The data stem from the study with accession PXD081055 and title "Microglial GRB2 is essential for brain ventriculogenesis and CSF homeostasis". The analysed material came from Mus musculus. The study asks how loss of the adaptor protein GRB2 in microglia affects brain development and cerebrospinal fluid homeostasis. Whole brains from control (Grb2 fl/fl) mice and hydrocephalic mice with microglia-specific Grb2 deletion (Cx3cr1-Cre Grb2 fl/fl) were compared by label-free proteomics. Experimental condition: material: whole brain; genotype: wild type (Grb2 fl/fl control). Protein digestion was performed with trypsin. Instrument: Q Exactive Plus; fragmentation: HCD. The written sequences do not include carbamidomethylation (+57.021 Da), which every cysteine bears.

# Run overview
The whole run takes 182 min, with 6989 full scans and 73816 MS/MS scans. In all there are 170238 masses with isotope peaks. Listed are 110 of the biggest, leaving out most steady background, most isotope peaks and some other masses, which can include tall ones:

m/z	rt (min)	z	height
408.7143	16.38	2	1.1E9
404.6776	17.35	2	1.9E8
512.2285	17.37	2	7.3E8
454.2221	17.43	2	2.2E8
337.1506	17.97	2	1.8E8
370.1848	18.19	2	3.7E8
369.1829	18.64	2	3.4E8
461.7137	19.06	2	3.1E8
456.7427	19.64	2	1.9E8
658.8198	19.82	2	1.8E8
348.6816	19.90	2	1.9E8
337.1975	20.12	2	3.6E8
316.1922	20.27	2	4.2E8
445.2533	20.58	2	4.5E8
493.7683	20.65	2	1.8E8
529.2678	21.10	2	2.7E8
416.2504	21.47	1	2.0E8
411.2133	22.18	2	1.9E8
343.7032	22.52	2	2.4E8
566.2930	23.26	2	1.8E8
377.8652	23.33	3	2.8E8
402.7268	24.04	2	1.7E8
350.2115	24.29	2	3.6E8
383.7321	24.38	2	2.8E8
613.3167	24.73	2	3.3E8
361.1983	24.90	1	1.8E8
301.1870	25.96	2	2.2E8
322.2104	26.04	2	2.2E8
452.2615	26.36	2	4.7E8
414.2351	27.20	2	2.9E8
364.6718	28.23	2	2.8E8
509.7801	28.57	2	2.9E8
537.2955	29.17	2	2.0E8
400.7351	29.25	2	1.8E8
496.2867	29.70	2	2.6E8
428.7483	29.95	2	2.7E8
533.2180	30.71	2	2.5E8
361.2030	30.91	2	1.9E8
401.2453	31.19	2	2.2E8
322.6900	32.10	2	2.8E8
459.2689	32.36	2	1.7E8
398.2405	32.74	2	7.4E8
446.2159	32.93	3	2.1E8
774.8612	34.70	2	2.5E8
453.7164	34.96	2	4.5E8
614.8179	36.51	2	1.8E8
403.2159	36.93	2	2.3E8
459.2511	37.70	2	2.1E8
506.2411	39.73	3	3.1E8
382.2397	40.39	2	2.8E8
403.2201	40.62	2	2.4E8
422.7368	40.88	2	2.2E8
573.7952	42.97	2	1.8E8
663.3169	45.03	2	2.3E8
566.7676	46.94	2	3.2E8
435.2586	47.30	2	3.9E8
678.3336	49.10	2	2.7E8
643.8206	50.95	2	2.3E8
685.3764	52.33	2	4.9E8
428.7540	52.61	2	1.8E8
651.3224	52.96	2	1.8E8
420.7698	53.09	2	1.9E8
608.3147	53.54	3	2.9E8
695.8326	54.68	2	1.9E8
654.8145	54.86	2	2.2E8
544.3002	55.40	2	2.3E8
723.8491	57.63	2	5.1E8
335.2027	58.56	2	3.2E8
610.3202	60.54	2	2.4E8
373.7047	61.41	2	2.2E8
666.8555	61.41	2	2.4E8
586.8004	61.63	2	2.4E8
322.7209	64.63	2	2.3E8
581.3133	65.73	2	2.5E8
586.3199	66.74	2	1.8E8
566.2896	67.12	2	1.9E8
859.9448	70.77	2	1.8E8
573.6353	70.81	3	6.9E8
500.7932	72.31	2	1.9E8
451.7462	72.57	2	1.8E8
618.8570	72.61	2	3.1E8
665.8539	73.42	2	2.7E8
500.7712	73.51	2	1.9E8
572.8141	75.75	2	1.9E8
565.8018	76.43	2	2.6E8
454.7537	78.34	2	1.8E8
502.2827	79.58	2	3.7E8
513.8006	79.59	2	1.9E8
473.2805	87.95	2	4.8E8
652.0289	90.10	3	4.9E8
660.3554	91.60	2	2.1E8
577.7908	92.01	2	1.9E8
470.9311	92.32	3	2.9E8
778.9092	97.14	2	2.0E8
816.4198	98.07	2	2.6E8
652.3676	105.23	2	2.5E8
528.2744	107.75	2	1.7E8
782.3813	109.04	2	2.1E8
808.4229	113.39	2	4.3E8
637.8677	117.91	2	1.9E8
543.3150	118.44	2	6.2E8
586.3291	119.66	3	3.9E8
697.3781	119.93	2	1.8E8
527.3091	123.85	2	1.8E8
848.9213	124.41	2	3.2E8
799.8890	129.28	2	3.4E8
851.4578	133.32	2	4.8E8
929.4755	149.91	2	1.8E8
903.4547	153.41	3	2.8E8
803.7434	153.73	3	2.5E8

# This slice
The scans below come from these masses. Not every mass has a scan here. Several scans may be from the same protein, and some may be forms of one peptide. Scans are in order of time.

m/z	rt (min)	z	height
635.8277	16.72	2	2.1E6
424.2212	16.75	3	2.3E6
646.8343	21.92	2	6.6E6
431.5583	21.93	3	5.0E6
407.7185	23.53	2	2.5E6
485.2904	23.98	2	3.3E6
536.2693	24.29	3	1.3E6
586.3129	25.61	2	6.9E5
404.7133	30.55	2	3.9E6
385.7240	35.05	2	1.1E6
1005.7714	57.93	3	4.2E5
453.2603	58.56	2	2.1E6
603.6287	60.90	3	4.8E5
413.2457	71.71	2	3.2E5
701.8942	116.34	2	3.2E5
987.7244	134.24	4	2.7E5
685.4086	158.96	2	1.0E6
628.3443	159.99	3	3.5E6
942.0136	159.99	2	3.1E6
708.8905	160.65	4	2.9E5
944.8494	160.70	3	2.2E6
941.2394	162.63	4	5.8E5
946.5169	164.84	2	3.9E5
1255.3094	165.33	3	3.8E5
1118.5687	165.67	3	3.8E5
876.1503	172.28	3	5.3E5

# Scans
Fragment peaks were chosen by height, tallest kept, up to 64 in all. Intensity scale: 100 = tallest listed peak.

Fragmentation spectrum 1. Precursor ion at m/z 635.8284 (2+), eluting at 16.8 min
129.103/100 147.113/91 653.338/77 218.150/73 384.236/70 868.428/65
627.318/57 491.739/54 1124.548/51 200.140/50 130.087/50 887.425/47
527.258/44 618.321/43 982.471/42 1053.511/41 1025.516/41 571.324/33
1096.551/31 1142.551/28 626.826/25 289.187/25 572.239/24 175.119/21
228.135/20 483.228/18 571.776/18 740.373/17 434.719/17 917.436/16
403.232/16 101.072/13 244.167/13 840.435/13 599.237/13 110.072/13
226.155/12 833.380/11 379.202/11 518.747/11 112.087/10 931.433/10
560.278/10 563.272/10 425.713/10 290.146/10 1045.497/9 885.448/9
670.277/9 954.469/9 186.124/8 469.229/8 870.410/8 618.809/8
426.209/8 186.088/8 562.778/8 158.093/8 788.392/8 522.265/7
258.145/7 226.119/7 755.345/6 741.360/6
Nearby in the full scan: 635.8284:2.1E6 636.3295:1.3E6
Annotation:
mz,ion
147.113,y1
218.150,y2
289.187,y3
403.232,y4
618.321,y6
887.425,y9
522.265,y10++
228.135,b2
384.236,b3
653.338,b6
740.373,b7
868.428,b8
434.719,b8++
982.471,b9
491.739,b9++
1053.511,b10
527.258,b10++
1124.548,b11
562.778,b11++
129.103,y1-H2O
130.087,y1-NH3
1025.516,y10-H2O
425.713,b8-H2O++
426.209,b8-NH3++
483.228,b9-NH3++
518.747,b10-NH3++
200.140,a2
840.435,a8
1096.551,a11
626.826,parent-H2O++
627.318,parent-NH3++
158.093,int. NA-CO
186.088,int. NA
101.072,imm. Q
112.087,imm. R-NH3
ID: NLRPGDSQNAAK [high]
Source protein: Immunity-related GTPase family Q protein (Irgq, Q8VIM9)

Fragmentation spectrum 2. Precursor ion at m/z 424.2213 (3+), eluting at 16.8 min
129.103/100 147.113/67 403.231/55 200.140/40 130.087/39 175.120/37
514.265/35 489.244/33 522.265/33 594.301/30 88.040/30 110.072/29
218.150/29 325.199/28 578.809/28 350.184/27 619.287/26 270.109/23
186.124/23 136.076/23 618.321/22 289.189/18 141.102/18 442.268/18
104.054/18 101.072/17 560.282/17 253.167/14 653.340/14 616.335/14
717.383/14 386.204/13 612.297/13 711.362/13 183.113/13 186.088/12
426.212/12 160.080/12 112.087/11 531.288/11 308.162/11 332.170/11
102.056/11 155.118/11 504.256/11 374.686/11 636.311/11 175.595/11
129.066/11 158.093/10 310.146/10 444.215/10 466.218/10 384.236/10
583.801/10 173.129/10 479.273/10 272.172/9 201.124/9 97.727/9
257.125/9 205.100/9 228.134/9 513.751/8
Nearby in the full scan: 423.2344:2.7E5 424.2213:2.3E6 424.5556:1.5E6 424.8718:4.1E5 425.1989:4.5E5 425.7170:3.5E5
Same neutral mass as scan 1, in a different charge state and at about the same time. Recurring here: scan 1's b3, b6, y1, y2, y3, y4, y6 and y10++.
Annotation:
mz,ion
147.113,y1
218.150,y2
289.189,y3
403.231,y4
531.288,y5
618.321,y6
444.215,y9++
522.265,y10++
578.809,y11++
228.134,b2
384.236,b3
653.340,b6
129.103,y1-H2O
130.087,y1-NH3
201.124,y2-NH3
386.204,y4-NH3
514.265,y5-NH3
513.751,y10-NH3++
636.311,b6-NH3
200.140,a2
257.125,int. NAA
270.109,int. PGD
426.212,int. RPGD
88.040,imm. D
101.072,imm. Q
112.087,imm. R-NH3
ID: NLRPGDSQNAAK [high]
Source protein: Immunity-related GTPase family Q protein (Irgq, Q8VIM9)

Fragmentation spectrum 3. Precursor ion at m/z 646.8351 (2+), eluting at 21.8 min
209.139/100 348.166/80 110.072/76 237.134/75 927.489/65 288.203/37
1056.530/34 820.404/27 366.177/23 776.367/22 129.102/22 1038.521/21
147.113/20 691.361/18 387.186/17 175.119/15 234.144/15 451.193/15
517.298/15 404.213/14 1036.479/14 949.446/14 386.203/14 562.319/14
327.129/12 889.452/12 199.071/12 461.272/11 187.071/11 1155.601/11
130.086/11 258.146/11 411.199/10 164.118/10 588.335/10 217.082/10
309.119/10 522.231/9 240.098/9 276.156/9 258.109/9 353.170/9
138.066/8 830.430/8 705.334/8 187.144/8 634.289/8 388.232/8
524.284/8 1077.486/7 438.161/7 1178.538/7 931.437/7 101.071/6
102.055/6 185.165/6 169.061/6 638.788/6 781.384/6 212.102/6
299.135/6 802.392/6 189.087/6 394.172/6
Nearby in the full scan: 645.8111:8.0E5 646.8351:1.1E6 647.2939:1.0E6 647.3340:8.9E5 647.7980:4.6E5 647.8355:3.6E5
Annotation:
mz,ion
147.113,y1
276.156,y2
404.213,y3
517.298,y4
588.335,y5
830.430,y8
927.489,y9
1056.530,y10
1155.601,y11
237.134,b2
366.177,b3
634.289,b6
705.334,b7
353.170,b7++
776.367,b8
889.452,b9
129.102,y1-H2O
130.086,y1-NH3
258.146,y2-H2O
386.203,y3-H2O
387.186,y3-NH3
1038.521,y10-H2O
348.166,b3-H2O
209.139,a2
240.098,int. QE-H2O
258.109,int. QE
411.199,int. PGNAA
524.284,int. PGNAAI
101.071,imm. Q
102.055,imm. E
110.072,imm. H
ID: HVEPGNAAIQEK [high]
Source protein: Hydroxyacylglutathione hydrolase, mitochondrial (Hagh, Q99KB8)

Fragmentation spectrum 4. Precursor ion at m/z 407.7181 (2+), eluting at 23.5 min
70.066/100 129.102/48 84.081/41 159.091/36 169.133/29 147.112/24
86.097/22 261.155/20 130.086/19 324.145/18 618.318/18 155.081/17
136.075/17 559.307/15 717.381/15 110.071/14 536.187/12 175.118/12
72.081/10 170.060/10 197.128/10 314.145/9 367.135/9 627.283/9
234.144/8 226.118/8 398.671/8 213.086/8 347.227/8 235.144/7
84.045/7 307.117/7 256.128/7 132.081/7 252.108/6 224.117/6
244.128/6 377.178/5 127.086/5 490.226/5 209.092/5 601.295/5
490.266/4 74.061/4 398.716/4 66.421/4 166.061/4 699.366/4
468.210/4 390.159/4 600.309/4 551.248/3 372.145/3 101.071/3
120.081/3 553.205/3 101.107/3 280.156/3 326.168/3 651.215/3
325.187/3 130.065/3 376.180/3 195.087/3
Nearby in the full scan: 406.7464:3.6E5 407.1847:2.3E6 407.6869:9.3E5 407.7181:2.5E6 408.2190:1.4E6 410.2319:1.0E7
Annotation:
mz,ion
147.112,y1
234.144,y2
347.227,y3
559.307,y5
280.156,y5++
717.381,y7
155.081,b2
256.128,b3
468.210,b5
129.102,y1-H2O
130.086,y1-NH3
699.366,y7-H2O
127.086,a2
398.716,parent-H2O++
326.168,int. PDL
70.066,imm. P
74.061,imm. T
84.081,imm. K-NH3
86.097,imm. L/I
101.107,imm. K
ID: PGTPDLSK [high]
Source protein: WD repeat-containing protein 7 (Wdr7, Q920I9)

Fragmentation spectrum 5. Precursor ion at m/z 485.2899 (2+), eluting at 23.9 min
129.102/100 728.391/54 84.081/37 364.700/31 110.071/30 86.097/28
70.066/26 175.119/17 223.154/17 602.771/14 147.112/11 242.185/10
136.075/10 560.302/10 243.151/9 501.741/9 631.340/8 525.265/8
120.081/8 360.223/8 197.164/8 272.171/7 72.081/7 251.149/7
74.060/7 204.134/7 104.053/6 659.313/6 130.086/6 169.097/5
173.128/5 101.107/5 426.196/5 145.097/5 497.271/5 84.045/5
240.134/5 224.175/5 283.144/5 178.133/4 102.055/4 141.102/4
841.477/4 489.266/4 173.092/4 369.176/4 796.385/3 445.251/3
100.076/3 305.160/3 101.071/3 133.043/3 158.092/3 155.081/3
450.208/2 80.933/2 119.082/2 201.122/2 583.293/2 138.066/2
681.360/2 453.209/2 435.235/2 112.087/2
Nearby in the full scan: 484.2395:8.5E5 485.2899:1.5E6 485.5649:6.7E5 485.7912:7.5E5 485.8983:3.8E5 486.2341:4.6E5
Annotation:
mz,ion
147.112,y1
204.134,y2
360.223,y4
489.266,y5
560.302,y6
631.340,y7
728.391,y8
364.700,y8++
841.477,y9
242.185,b2
129.102,y1-H2O
130.086,y1-NH3
224.175,b2-H2O
101.107,a1
240.134,int. PAA
369.176,int. PAAE
426.196,int. PAAEG
525.265,int. PAAEGV
70.066,imm. P
72.081,imm. V
84.045,imm. E-H2O
84.081,imm. K-NH3
86.097,imm. L/I
102.055,imm. E
ID: KLPAAEGVGK [high]
Source protein: WD repeat-containing protein 7 (Wdr7, Q920I9)

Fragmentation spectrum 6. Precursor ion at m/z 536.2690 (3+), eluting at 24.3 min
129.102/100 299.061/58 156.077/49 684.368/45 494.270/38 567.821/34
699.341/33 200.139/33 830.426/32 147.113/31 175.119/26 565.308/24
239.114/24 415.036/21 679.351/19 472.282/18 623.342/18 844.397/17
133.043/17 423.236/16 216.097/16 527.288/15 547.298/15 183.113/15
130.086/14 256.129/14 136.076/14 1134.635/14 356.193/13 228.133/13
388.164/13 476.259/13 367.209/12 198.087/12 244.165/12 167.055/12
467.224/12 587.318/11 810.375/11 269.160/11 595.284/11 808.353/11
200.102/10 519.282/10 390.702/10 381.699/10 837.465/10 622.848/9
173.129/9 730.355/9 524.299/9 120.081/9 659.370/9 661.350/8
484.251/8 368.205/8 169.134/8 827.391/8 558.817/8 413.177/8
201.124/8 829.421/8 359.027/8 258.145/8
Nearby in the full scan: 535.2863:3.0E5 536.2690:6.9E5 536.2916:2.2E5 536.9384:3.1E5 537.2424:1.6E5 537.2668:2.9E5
Annotation:
mz,ion
156.077,y1
269.160,y2
356.193,y3
484.251,y4
699.341,y6
827.391,y7
239.114,b2
423.236,b4
494.270,b5
565.308,b6
679.351,b7
390.702,b8++
467.224,y4-NH3
595.284,y5-NH3
810.375,y7-NH3
476.259,b5-H2O
547.298,b6-H2O
381.699,b8-H2O++
ID: HTALAANTQSQQSIH [high]
Source protein: WD repeat-containing protein 7 (Wdr7, Q920I9)

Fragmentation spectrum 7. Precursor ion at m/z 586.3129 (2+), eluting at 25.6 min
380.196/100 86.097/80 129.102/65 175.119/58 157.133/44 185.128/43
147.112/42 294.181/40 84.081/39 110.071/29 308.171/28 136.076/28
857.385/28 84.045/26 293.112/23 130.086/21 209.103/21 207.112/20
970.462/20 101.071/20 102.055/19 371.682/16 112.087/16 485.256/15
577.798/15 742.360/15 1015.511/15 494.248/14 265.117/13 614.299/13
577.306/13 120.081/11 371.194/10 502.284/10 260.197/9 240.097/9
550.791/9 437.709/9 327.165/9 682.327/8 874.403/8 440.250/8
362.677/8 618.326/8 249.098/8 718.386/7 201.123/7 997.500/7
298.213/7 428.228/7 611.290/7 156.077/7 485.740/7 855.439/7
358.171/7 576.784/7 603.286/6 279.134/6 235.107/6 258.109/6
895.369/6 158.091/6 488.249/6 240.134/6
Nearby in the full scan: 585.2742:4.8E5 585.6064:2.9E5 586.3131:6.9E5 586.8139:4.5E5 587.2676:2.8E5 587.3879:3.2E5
Annotation:
mz,ion
175.119,y1
502.284,y4
380.196,y6++
874.403,y7
437.709,y7++
494.248,y8++
550.791,y9++
185.128,b2
298.213,b3
997.500,b9
158.091,y1-NH3
485.256,y4-NH3
614.299,y5-NH3
742.360,y6-NH3
371.194,y6-H2O++
371.682,y6-NH3++
857.385,y7-NH3
970.462,y8-NH3
485.740,y8-NH3++
157.133,a2
577.306,parent-H2O++
577.798,parent-NH3++
240.097,int. QE-H2O
258.109,int. QE
84.045,imm. E-H2O
86.097,imm. L/I
101.071,imm. Q
102.055,imm. E
112.087,imm. R-NH3
ID: ALLDQEGNRR [high]
Source protein: RAS guanyl-releasing protein 2 (Rasgrp2, Q9QUG9)

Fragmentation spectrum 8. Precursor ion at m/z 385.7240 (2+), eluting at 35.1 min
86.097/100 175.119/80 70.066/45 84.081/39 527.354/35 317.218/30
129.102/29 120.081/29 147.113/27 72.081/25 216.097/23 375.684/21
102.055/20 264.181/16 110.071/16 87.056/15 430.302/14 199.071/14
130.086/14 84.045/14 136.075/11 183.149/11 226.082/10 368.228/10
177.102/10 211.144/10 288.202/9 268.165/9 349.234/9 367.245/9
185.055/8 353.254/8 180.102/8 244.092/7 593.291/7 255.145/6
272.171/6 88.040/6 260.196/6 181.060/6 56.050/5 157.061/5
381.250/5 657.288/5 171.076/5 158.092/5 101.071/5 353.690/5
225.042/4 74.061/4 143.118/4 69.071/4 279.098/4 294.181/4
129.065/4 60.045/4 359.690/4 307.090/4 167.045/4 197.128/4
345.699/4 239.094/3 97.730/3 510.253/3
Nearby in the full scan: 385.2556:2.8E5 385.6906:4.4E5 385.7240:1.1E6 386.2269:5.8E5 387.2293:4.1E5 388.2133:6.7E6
Annotation:
mz,ion
147.113,y1
260.196,y2
317.218,y3
430.302,y4
527.354,y5
264.181,y5++
244.092,b2
129.102,y1-H2O
130.086,y1-NH3
226.082,b2-H2O
87.056,a1
216.097,a2
268.165,int. PIG
381.250,int. PIGL
70.066,imm. P
84.045,imm. E-H2O
84.081,imm. K-NH3
86.097,imm. L/I
102.055,imm. E
ID: NEPIGLK [high]
Source protein: Katanin p80 WD40 repeat-containing subunit B1 (Katnb1, Q8BG40)

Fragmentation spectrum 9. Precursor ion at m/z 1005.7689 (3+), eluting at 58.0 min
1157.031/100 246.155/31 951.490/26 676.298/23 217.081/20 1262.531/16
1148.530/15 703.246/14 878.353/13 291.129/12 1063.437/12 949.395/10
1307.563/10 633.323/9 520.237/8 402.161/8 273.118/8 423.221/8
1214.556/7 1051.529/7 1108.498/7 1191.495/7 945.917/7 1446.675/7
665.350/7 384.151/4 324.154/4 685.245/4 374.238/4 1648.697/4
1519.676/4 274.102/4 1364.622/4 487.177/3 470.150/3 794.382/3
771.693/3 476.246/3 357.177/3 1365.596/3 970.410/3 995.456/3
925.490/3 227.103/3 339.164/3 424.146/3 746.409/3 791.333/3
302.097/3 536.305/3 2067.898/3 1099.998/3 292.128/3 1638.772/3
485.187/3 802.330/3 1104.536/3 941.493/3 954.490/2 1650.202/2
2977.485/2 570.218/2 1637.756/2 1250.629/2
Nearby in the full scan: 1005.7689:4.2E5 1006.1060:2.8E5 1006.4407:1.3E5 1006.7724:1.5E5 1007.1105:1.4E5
Annotation:
mz,ion
246.155,y2
676.298,y7
791.333,y8
878.353,y9
949.395,y10
1063.437,y11
1191.495,y12
1262.531,y13
1519.676,y15
1648.697,y16
945.917,y18++
995.456,y19++
1108.498,y21++
1157.031,y22++
1307.563,y25++
217.081,b2
274.102,b3
402.161,b4
703.246,b7
1099.998,y21-NH3++
384.151,b4-H2O
570.218,b6-H2O
685.245,b7-H2O
227.103,int. PE
273.118,int. NAS
302.097,int. GED
324.154,int. PPE
423.221,int. PPEV
536.305,int. PPEVL
665.350,int. PPEVLE
ID: TDGQGEDPPEVLEEEKAQNASDGNSGDAR [high]
Source protein: Immunity-related GTPase family Q protein (Irgq, Q8VIM9)

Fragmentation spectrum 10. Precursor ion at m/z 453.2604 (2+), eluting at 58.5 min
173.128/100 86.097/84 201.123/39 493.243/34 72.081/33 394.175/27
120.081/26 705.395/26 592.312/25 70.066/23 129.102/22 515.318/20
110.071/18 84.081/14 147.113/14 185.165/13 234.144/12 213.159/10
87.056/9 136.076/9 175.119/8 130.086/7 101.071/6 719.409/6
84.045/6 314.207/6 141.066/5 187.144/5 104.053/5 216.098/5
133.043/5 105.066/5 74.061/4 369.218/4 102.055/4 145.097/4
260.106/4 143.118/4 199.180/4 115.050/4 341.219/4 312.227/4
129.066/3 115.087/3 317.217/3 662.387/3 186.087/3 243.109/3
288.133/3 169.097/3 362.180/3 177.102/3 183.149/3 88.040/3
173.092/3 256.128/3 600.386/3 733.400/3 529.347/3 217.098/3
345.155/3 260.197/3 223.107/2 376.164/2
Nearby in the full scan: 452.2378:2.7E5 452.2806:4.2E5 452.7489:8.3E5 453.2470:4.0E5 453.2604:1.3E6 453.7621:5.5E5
Annotation:
mz,ion
147.113,y1
234.144,y2
394.175,y3
493.243,y4
592.312,y5
705.395,y6
201.123,b2
314.207,b3
129.102,y1-H2O
130.086,y1-NH3
376.164,y3-H2O
173.128,a2
185.165,int. LV-CO
213.159,int. LV
260.106,int. VC
312.227,int. LVV
72.081,imm. V
84.081,imm. K-NH3
86.097,imm. L/I
133.043,imm. C(cam)
ID: SLLVVCSK [high]
Source protein: WD repeat-containing protein 7 (Wdr7, Q920I9)
Apparently also in the isolation window: GGAGFPTGLK, 2+, precursor 452.75. Ions: b2 115.050, b3 186.087, b4 243.109, y2 260.197, y3 317.217, y5 515.318, y6 662.387, y7 719.409

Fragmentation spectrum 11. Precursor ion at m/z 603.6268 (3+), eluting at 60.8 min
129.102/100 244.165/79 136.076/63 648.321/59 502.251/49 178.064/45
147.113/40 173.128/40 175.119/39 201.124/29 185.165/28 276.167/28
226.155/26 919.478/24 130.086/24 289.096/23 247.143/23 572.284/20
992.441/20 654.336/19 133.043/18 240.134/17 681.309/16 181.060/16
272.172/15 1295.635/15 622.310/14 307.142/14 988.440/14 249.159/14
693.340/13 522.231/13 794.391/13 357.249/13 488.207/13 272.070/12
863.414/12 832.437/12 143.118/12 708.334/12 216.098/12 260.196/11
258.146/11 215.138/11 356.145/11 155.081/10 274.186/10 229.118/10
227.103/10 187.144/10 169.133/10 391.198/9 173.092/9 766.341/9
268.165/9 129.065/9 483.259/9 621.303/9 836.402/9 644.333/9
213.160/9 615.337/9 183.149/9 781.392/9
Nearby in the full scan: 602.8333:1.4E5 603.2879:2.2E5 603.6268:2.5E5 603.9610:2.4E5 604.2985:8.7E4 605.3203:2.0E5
Annotation:
mz,ion
147.113,y1
502.251,y4
615.337,y5
988.440,y8
1295.635,y11
648.321,y11++
289.096,b2
129.102,y1-H2O
130.086,y1-NH3
258.146,y2-H2O
272.070,b2-NH3
133.043,a1
356.145,int. PEE
681.309,int. PPIEED
ID: CQPKPPIEEDIPEEK [fairly high]
Source protein: Adenosine receptor A1 (Adora1, Q60612)

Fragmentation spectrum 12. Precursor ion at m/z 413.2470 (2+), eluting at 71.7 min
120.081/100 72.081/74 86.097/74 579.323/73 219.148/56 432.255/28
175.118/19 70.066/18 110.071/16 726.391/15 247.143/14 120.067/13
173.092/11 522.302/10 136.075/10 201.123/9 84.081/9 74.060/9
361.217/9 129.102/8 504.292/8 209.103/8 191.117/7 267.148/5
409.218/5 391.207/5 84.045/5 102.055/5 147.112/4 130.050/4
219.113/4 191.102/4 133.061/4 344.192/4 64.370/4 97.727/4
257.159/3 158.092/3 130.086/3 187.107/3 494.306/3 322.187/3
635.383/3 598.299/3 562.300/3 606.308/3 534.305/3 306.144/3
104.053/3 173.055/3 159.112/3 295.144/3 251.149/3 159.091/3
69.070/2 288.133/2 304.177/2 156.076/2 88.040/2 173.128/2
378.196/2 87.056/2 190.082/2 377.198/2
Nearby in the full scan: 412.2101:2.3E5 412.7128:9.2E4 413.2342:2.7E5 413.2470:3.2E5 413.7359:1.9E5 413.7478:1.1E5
Annotation:
mz,ion
120.067,y1
191.102,y2
209.103,b2
322.187,b3
409.218,b4
522.302,b5
635.383,b6
102.055,y1-H2O
173.092,y2-H2O
304.177,b3-H2O
391.207,b4-H2O
504.292,b5-H2O
494.306,a5
74.060,imm. T
86.097,imm. L/I
110.071,imm. H
ID: HALSLIAT [fairly high]
Source protein: WD repeat-containing protein 7 (Wdr7, Q920I9)

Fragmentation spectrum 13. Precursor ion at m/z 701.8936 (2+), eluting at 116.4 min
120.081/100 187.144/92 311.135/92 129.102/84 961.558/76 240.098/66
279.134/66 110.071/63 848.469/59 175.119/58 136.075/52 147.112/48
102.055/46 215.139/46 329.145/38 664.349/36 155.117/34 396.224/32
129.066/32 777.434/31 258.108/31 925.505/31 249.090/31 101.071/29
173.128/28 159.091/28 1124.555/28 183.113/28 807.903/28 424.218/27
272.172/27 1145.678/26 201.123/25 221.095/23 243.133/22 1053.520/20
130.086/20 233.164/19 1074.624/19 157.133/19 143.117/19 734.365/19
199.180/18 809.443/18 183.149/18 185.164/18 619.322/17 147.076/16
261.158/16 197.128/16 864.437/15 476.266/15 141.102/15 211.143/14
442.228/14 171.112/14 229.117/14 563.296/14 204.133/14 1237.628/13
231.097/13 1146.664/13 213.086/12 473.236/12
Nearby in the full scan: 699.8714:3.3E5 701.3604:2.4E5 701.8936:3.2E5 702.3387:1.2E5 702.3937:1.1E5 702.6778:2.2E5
Annotation:
mz,ion
147.112,y1
476.266,y4
563.296,y5
664.349,y6
777.434,y7
848.469,y8
961.558,y9
1074.624,y10
1145.678,y11
258.108,b2
329.145,b3
442.228,b4
129.102,y1-H2O
130.086,y1-NH3
240.098,b2-H2O
311.135,b3-H2O
424.218,b4-H2O
102.055,a1
101.071,imm. Q
ID: EQAILALTSTLDK [high]
Source protein: Protein OS-9 (Os9, Q8K2C7)

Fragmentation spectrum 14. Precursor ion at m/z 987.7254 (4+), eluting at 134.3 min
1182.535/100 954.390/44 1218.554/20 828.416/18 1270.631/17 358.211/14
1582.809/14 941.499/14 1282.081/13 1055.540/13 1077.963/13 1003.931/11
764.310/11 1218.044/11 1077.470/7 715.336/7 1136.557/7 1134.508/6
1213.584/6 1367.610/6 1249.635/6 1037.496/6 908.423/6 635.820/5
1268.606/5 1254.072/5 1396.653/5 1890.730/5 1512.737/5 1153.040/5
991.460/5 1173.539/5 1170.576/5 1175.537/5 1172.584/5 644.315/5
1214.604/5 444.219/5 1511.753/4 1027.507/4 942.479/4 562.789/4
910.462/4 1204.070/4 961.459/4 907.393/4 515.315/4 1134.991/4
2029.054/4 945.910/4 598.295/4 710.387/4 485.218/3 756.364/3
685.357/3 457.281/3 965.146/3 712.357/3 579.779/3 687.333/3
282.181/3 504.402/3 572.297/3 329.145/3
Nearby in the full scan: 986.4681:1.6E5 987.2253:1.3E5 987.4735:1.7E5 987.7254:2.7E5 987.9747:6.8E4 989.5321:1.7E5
Annotation:
mz,ion
991.460,y7
764.310,y12++
954.390,y16++
1003.931,y17++
1077.470,y18++
1182.535,y20++
1218.044,y21++
1282.081,y23++
715.336,b7
828.416,b8
941.499,b9
1055.540,b10
1270.631,b13
635.820,b13++
1511.753,b16
1582.809,b17
1890.730,y16-NH3
1173.539,y20-H2O++
562.789,b11-H2O++
598.295,b12-H2O++
712.357,b15-NH3++
282.181,int. APL
358.211,int. PLF
457.281,int. PLFV
1077.963,y18++ M+1
1218.554,y21++ M+1
ID: ARDETAALLNSAGLGAAPLFVPPADCSSSDRCEELER picked at isotope +2 [fairly high]
Source protein: Immunity-related GTPase family Q protein (Irgq, Q8VIM9)

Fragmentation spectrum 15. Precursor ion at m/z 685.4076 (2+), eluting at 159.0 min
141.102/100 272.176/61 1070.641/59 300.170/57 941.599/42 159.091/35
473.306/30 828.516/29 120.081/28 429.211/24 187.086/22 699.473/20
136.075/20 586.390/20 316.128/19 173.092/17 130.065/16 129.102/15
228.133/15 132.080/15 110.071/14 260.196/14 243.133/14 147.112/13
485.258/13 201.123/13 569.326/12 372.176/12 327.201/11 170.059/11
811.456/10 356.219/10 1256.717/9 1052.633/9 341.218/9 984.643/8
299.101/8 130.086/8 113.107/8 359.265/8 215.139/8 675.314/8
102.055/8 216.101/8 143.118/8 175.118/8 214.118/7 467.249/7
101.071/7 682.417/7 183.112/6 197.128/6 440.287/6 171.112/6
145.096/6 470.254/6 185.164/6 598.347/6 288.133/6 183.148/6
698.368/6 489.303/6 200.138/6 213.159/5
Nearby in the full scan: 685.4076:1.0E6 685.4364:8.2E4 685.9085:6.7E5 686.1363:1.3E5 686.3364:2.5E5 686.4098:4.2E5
Annotation:
mz,ion
147.112,y1
260.196,y2
359.265,y3
473.306,y4
586.390,y5
699.473,y6
828.516,y7
941.599,y8
1070.641,y9
1256.717,y10
300.170,b2
429.211,b3
129.102,y1-H2O
130.086,y1-NH3
1052.633,y9-H2O
272.176,a2
185.164,int. VL-CO
200.138,int. IN-CO
213.159,int. VL
214.118,int. NV
215.139,int. EL-CO
228.133,int. IN
243.133,int. EL
288.133,int. WE-CO
316.128,int. WE
327.201,int. INV
341.218,int. LIN
356.219,int. LEL
372.176,int. ELE
440.287,int. LINV
485.258,int. ELEL
102.055,imm. E
159.091,imm. W
ID: IWELELINVLK [high]
Source protein: Ankyrin repeat and sterile alpha motif domain-containing protein 1B (Anks1b, Q8BIZ1)

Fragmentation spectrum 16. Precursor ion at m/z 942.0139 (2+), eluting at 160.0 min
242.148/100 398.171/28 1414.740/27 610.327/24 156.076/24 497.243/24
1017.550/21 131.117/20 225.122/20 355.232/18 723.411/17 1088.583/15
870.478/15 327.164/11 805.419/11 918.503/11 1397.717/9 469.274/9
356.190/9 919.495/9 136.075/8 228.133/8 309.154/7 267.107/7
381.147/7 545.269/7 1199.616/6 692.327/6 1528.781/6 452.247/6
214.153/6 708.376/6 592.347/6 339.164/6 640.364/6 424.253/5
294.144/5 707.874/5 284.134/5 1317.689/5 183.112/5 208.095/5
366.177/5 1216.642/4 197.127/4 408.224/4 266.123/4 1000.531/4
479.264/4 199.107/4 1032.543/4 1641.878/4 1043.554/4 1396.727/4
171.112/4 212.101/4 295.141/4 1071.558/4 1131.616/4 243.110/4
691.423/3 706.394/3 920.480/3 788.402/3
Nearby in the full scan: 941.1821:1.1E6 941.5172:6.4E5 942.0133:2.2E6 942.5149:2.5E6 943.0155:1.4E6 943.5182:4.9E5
Annotation:
mz,ion
156.076,y1
284.134,y2
497.243,y4
610.327,y5
723.411,y6
870.478,y7
1017.550,y8
1088.583,y9
1216.642,y10
1317.689,y11
1414.740,y12
707.874,y12++
1528.781,y13
1641.878,y14
242.148,b2
355.232,b3
469.274,b4
266.123,y2-H2O
267.107,y2-NH3
381.147,y3-NH3
1071.558,y9-NH3
1199.616,y10-NH3
1396.727,y12-H2O
1397.717,y12-NH3
225.122,b2-NH3
452.247,b4-NH3
214.153,a2
171.112,int. PT-CO
199.107,int. PT
212.101,int. NP
228.133,int. LN
243.110,int. NQ
295.141,int. FF
309.154,int. PTQ-H2O
327.164,int. PTQ
356.190,int. QLN
366.177,int. AFF
408.224,int. FFL
479.264,int. AFFL
545.269,int. PTQAF
708.376,y12++ M+1
ID: LQLNPTQAFFLLVNQH [high]
Source protein: Microtubule-associated protein 1 light chain 3 alpha (Map1lc3a, Q91VR7)

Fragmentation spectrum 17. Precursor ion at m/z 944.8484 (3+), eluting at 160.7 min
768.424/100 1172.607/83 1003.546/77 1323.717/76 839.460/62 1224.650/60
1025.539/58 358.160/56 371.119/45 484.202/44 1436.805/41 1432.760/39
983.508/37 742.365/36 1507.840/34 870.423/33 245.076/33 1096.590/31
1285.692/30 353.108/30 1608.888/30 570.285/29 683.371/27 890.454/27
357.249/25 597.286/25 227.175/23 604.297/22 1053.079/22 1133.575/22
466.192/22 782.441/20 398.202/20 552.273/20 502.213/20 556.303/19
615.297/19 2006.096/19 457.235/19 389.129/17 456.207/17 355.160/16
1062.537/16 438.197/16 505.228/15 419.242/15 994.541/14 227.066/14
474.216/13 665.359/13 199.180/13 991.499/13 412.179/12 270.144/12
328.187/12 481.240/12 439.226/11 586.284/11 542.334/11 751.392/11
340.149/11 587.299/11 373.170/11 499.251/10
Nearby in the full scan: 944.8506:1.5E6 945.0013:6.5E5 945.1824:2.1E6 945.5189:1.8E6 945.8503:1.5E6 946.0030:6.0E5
Annotation:
mz,ion
419.242,y3
556.303,y4
742.365,y6
870.423,y7
983.508,y8
1323.717,y11
1436.805,y12
1507.840,y13
2006.096,y18
1003.546,y18++
1053.079,y19++
245.076,b2
389.129,b4
502.213,b5
615.297,b6
1096.590,b11
1224.650,b12
1608.888,b16
270.144,y4-NH3++
994.541,y18-H2O++
227.066,b2-H2O
371.119,b4-H2O
484.202,b5-H2O
597.286,b6-H2O
474.216,a5
587.299,a6
199.180,int. II-CO
227.175,int. II
373.170,int. DGSI
398.202,int. PATQ
499.251,int. PATQT
570.285,int. PATQTA
ID: EDGSIIIVPATQTAIVQLLQGEHMLR [high]
Source protein: WD repeat-containing protein 7 (Wdr7, Q920I9)
Apparently also in the isolation window: EDLVFIFWAPENAPLK, 2+, precursor 945.00. Ions: y3 357.249, b3 358.160, b5 604.297, y7 768.424, y8 839.460, y9 1025.539, y10 1172.607, y11 1285.692, y12 1432.760

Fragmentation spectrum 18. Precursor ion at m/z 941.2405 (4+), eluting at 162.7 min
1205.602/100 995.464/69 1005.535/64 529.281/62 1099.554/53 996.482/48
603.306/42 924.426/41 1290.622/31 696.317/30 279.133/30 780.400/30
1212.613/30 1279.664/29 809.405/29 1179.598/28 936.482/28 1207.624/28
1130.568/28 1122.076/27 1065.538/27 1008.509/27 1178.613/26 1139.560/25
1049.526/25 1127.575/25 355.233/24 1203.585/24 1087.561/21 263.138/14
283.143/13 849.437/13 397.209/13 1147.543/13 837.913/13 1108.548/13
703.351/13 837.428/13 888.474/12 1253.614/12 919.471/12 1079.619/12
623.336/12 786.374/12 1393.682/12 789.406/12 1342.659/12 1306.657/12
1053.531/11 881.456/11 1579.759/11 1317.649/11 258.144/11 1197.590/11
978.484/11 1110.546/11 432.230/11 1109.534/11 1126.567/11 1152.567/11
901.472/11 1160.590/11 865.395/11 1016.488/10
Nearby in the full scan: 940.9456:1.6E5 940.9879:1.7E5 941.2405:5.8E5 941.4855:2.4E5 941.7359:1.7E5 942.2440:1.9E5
Annotation:
mz,ion
696.317,y5
809.405,y6
924.426,y7
995.464,y8
1108.548,y9
1205.602,y10
603.306,y10++
1306.657,y11
1393.682,y12
355.233,b3
258.144,y2-H2O
849.437,b8-NH3
1126.567,b20-NH3++
936.482,parent-H2O++++
397.209,int. PIAD
ID: LQLNPTQAFFLLVNQHSMVSVSTPIADIYEQEK picked at isotope +1 [fairly high]
Source protein: Microtubule-associated protein 1 light chain 3 alpha (Map1lc3a, Q91VR7)

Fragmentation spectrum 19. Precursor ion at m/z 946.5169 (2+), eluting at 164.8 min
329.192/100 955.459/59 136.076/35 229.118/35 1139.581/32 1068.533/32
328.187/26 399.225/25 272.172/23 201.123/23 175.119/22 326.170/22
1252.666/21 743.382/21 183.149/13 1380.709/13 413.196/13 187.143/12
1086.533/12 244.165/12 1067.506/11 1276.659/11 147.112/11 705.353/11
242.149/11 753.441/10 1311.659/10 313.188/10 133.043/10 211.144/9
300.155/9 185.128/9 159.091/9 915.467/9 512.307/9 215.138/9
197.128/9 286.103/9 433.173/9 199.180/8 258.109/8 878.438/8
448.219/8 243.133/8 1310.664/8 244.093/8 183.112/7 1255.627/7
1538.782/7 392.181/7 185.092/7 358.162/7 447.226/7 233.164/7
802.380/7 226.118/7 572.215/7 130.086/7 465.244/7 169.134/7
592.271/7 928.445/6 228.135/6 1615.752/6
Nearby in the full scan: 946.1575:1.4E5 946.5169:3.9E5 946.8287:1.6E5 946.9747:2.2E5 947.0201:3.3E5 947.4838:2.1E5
Annotation:
mz,ion
175.119,y1
329.192,y3
743.382,y6
955.459,y8
1139.581,y10
1252.666,y11
229.118,b2
328.187,b3
399.225,b4
512.307,b5
201.123,a2
183.149,int. LP-CO
185.128,int. AL
211.144,int. LP
242.149,int. LQ
313.188,int. ALQ
326.170,int. LPD
159.091,imm. W
ID: DLVALQLALPDWLDPGR [high]
Source protein: RAS guanyl-releasing protein 2 (Rasgrp2, Q9QUG9)

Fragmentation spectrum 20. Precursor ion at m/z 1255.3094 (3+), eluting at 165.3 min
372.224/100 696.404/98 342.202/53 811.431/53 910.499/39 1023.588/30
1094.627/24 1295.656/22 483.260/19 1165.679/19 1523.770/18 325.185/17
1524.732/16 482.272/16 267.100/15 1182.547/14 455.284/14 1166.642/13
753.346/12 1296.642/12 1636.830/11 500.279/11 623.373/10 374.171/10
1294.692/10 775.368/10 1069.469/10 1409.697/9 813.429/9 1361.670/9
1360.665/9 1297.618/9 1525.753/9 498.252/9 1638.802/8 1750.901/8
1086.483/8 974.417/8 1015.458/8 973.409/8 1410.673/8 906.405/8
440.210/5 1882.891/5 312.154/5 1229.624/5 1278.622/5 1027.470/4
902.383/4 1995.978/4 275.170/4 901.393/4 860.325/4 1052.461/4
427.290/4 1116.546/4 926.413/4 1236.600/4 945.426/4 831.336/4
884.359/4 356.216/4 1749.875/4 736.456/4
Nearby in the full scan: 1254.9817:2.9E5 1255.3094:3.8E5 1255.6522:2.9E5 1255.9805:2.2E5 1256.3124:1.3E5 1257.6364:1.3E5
Annotation:
mz,ion
275.170,y2
372.224,y3
500.279,y4
696.404,y6
811.431,y7
910.499,y8
1023.588,y9
1094.627,y10
1165.679,y11
1294.692,y12
1638.802,y15
1882.891,y17
1995.978,y18
342.202,b3
455.284,b4
623.373,b6
736.456,b7
1229.624,b11
482.272,y4-H2O
483.260,y4-NH3
1749.875,y16-H2O
427.290,a4
312.154,int. VDP
325.185,int. PVQ
356.216,int. ELL
440.210,int. DPVQ
498.252,int. PALTD
ID: VELLPALTDNYM[Oxidation]YLIIDEDTQEAAIVDPVQPQK picked at isotope +3 [high]
Source protein: Hydroxyacylglutathione hydrolase, mitochondrial (Hagh, Q99KB8)

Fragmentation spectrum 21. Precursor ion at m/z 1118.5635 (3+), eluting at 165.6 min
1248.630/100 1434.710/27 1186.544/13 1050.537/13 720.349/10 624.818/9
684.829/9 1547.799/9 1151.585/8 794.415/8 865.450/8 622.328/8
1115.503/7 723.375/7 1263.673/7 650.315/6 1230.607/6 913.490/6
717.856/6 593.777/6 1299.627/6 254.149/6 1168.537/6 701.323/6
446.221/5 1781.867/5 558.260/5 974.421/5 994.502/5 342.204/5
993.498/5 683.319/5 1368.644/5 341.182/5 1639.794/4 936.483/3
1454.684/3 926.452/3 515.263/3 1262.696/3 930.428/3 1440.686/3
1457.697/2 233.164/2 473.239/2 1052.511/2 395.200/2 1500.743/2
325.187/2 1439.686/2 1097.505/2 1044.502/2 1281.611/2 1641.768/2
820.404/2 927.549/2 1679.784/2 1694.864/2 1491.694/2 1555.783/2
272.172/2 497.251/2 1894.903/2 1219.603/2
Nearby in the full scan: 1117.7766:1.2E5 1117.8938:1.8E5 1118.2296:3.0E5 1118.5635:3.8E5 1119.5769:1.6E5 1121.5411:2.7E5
Annotation:
mz,ion
395.200,y3
622.328,y6
723.375,y7
794.415,y8
865.450,y9
936.483,y10
993.498,y11
497.251,y11++
1050.537,y12
1151.585,y13
1248.630,y14
624.818,y14++
1434.710,y15
717.856,y15++
1547.799,y16
1694.864,y17
1781.867,y18
515.263,b5
701.323,b7
930.428,b10
1115.503,b13
1186.544,b14
1299.627,b15
1457.697,b17
1230.607,y14-H2O
683.319,b7-H2O
1097.505,b13-H2O
1168.537,b14-H2O
1281.611,b15-H2O
1368.644,b16-H2O
1439.686,b17-H2O
1639.794,b19-H2O
994.502,y11 M+1
1440.686,b17-H2O M+1
ID: LGSWAGEGTAGGAALSALSFLWPTGGAAATGGLGYR picked at isotope +2 [high]
Source protein: Immunity-related GTPase family Q protein (Irgq, Q8VIM9)

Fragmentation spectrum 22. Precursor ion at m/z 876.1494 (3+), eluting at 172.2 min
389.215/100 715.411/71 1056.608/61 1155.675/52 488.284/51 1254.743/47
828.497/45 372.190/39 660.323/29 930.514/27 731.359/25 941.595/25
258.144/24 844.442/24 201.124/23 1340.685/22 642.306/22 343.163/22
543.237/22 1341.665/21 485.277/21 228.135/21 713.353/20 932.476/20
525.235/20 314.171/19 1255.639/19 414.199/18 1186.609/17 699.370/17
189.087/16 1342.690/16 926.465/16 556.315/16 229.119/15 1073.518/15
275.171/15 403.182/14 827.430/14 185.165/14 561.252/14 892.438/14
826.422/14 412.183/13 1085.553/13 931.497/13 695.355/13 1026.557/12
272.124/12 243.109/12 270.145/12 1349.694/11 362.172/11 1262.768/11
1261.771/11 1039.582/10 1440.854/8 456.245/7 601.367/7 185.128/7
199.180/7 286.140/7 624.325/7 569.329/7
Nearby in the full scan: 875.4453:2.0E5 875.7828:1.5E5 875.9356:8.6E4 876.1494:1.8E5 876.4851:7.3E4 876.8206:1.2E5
Annotation:
mz,ion
275.171,y2
389.215,y3
488.284,y4
601.367,y5
715.411,y6
828.497,y7
1056.608,y9
1155.675,y10
1254.743,y11
1440.854,y13
189.087,b2
403.182,b4
561.252,b6
660.323,b7
731.359,b8
844.442,b9
1073.518,b11
1186.609,b12
258.144,y2-NH3
372.190,y3-NH3
1039.582,y9-NH3
569.329,y10-H2O++
270.145,b3-H2O
543.237,b6-H2O
642.306,b7-H2O
713.353,b8-H2O
185.128,int. AI
201.124,int. LS
228.135,int. IN
229.119,int. DL
243.109,int. NQ
314.171,int. VVD
343.163,int. IND
414.199,int. AIND
456.245,int. INDL
ID: TSVDSAVAINDLSVVVDLLNIVNQK [high]
Source protein: Katanin p80 WD40 repeat-containing subunit B1 (Katnb1, Q8BG40)

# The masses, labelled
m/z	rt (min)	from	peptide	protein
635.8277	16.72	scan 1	NLRPGDSQNAAK	Irgq
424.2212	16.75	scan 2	NLRPGDSQNAAK	Irgq
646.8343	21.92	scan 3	HVEPGNAAIQEK	Hagh
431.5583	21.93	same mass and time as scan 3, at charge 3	HVEPGNAAIQEK	Hagh
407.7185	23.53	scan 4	PGTPDLSK	Wdr7
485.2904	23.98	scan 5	KLPAAEGVGK	Wdr7
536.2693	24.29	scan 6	HTALAANTQSQQSIH	Wdr7
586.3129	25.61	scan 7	ALLDQEGNRR	Rasgrp2
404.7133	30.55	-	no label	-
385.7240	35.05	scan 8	NEPIGLK	Katnb1
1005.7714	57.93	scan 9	TDGQGEDPPEVLEEEKAQNASDGNSGDAR	Irgq
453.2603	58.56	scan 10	SLLVVCSK	Wdr7
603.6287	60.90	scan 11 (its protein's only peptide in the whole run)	CQPKPPIEEDIPEEK	Adora1 (rests on one peptide)
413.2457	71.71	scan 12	HALSLIAT	Wdr7
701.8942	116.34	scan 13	EQAILALTSTLDK	Os9
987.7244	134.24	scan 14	ARDETAALLNSAGLGAAPLFVPPADCSSSDRCEELER picked at isotope +2	Irgq
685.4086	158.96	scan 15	IWELELINVLK	Anks1b
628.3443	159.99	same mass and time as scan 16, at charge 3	LQLNPTQAFFLLVNQH	Map1lc3a
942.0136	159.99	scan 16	LQLNPTQAFFLLVNQH	Map1lc3a
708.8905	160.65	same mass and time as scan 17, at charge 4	EDGSIIIVPATQTAIVQLLQGEHMLR	Wdr7
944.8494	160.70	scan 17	EDGSIIIVPATQTAIVQLLQGEHMLR	Wdr7
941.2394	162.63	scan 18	LQLNPTQAFFLLVNQHSMVSVSTPIADIYEQEK picked at isotope +1	Map1lc3a
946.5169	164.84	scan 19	DLVALQLALPDWLDPGR	Rasgrp2
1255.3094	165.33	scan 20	VELLPALTDNYM[Oxidation]YLIIDEDTQEAAIVDPVQPQK picked at isotope +3	Hagh
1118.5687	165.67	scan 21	LGSWAGEGTAGGAALSALSFLWPTGGAAATGGLGYR picked at isotope +2	Irgq
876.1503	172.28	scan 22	TSVDSAVAINDLSVVVDLLNIVNQK	Katnb1

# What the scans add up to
- Scans 1, 2, 9, 14 and 21: 4 peptides of Immunity-related GTPase family Q protein (Irgq, Q8VIM9). These scans cover residues 115-163, 329-357 and 520-555 of its 583 residues.
- Scans 3 and 20: 2 peptides of Hydroxyacylglutathione hydrolase, mitochondrial (Hagh, Q99KB8). These scans cover residues 52-84 and 234-245 of its 309 residues.
- Scans 4, 5, 6, 10, 12 and 17: 6 peptides of WD repeat-containing protein 7 (Wdr7, Q920I9). These scans cover residues 229-236, 426-451, 868-877, 924-931, 1256-1263 and 1280-1294 of its 1489 residues.
- Scans 7 and 19: 2 peptides of RAS guanyl-releasing protein 2 (Rasgrp2, Q9QUG9). These scans cover residues 105-114 and 310-326 of its 608 residues.
- Scans 8 and 22: 2 peptides of Katanin p80 WD40 repeat-containing subunit B1 (Katnb1, Q8BG40). These scans cover residues 463-469 and 526-550 of its 658 residues.
- Scans 16 and 18: 2 peptides of Microtubule-associated protein 1 light chain 3 alpha (Map1lc3a, Q91VR7). These scans cover residues 71-103 of its 121 residues.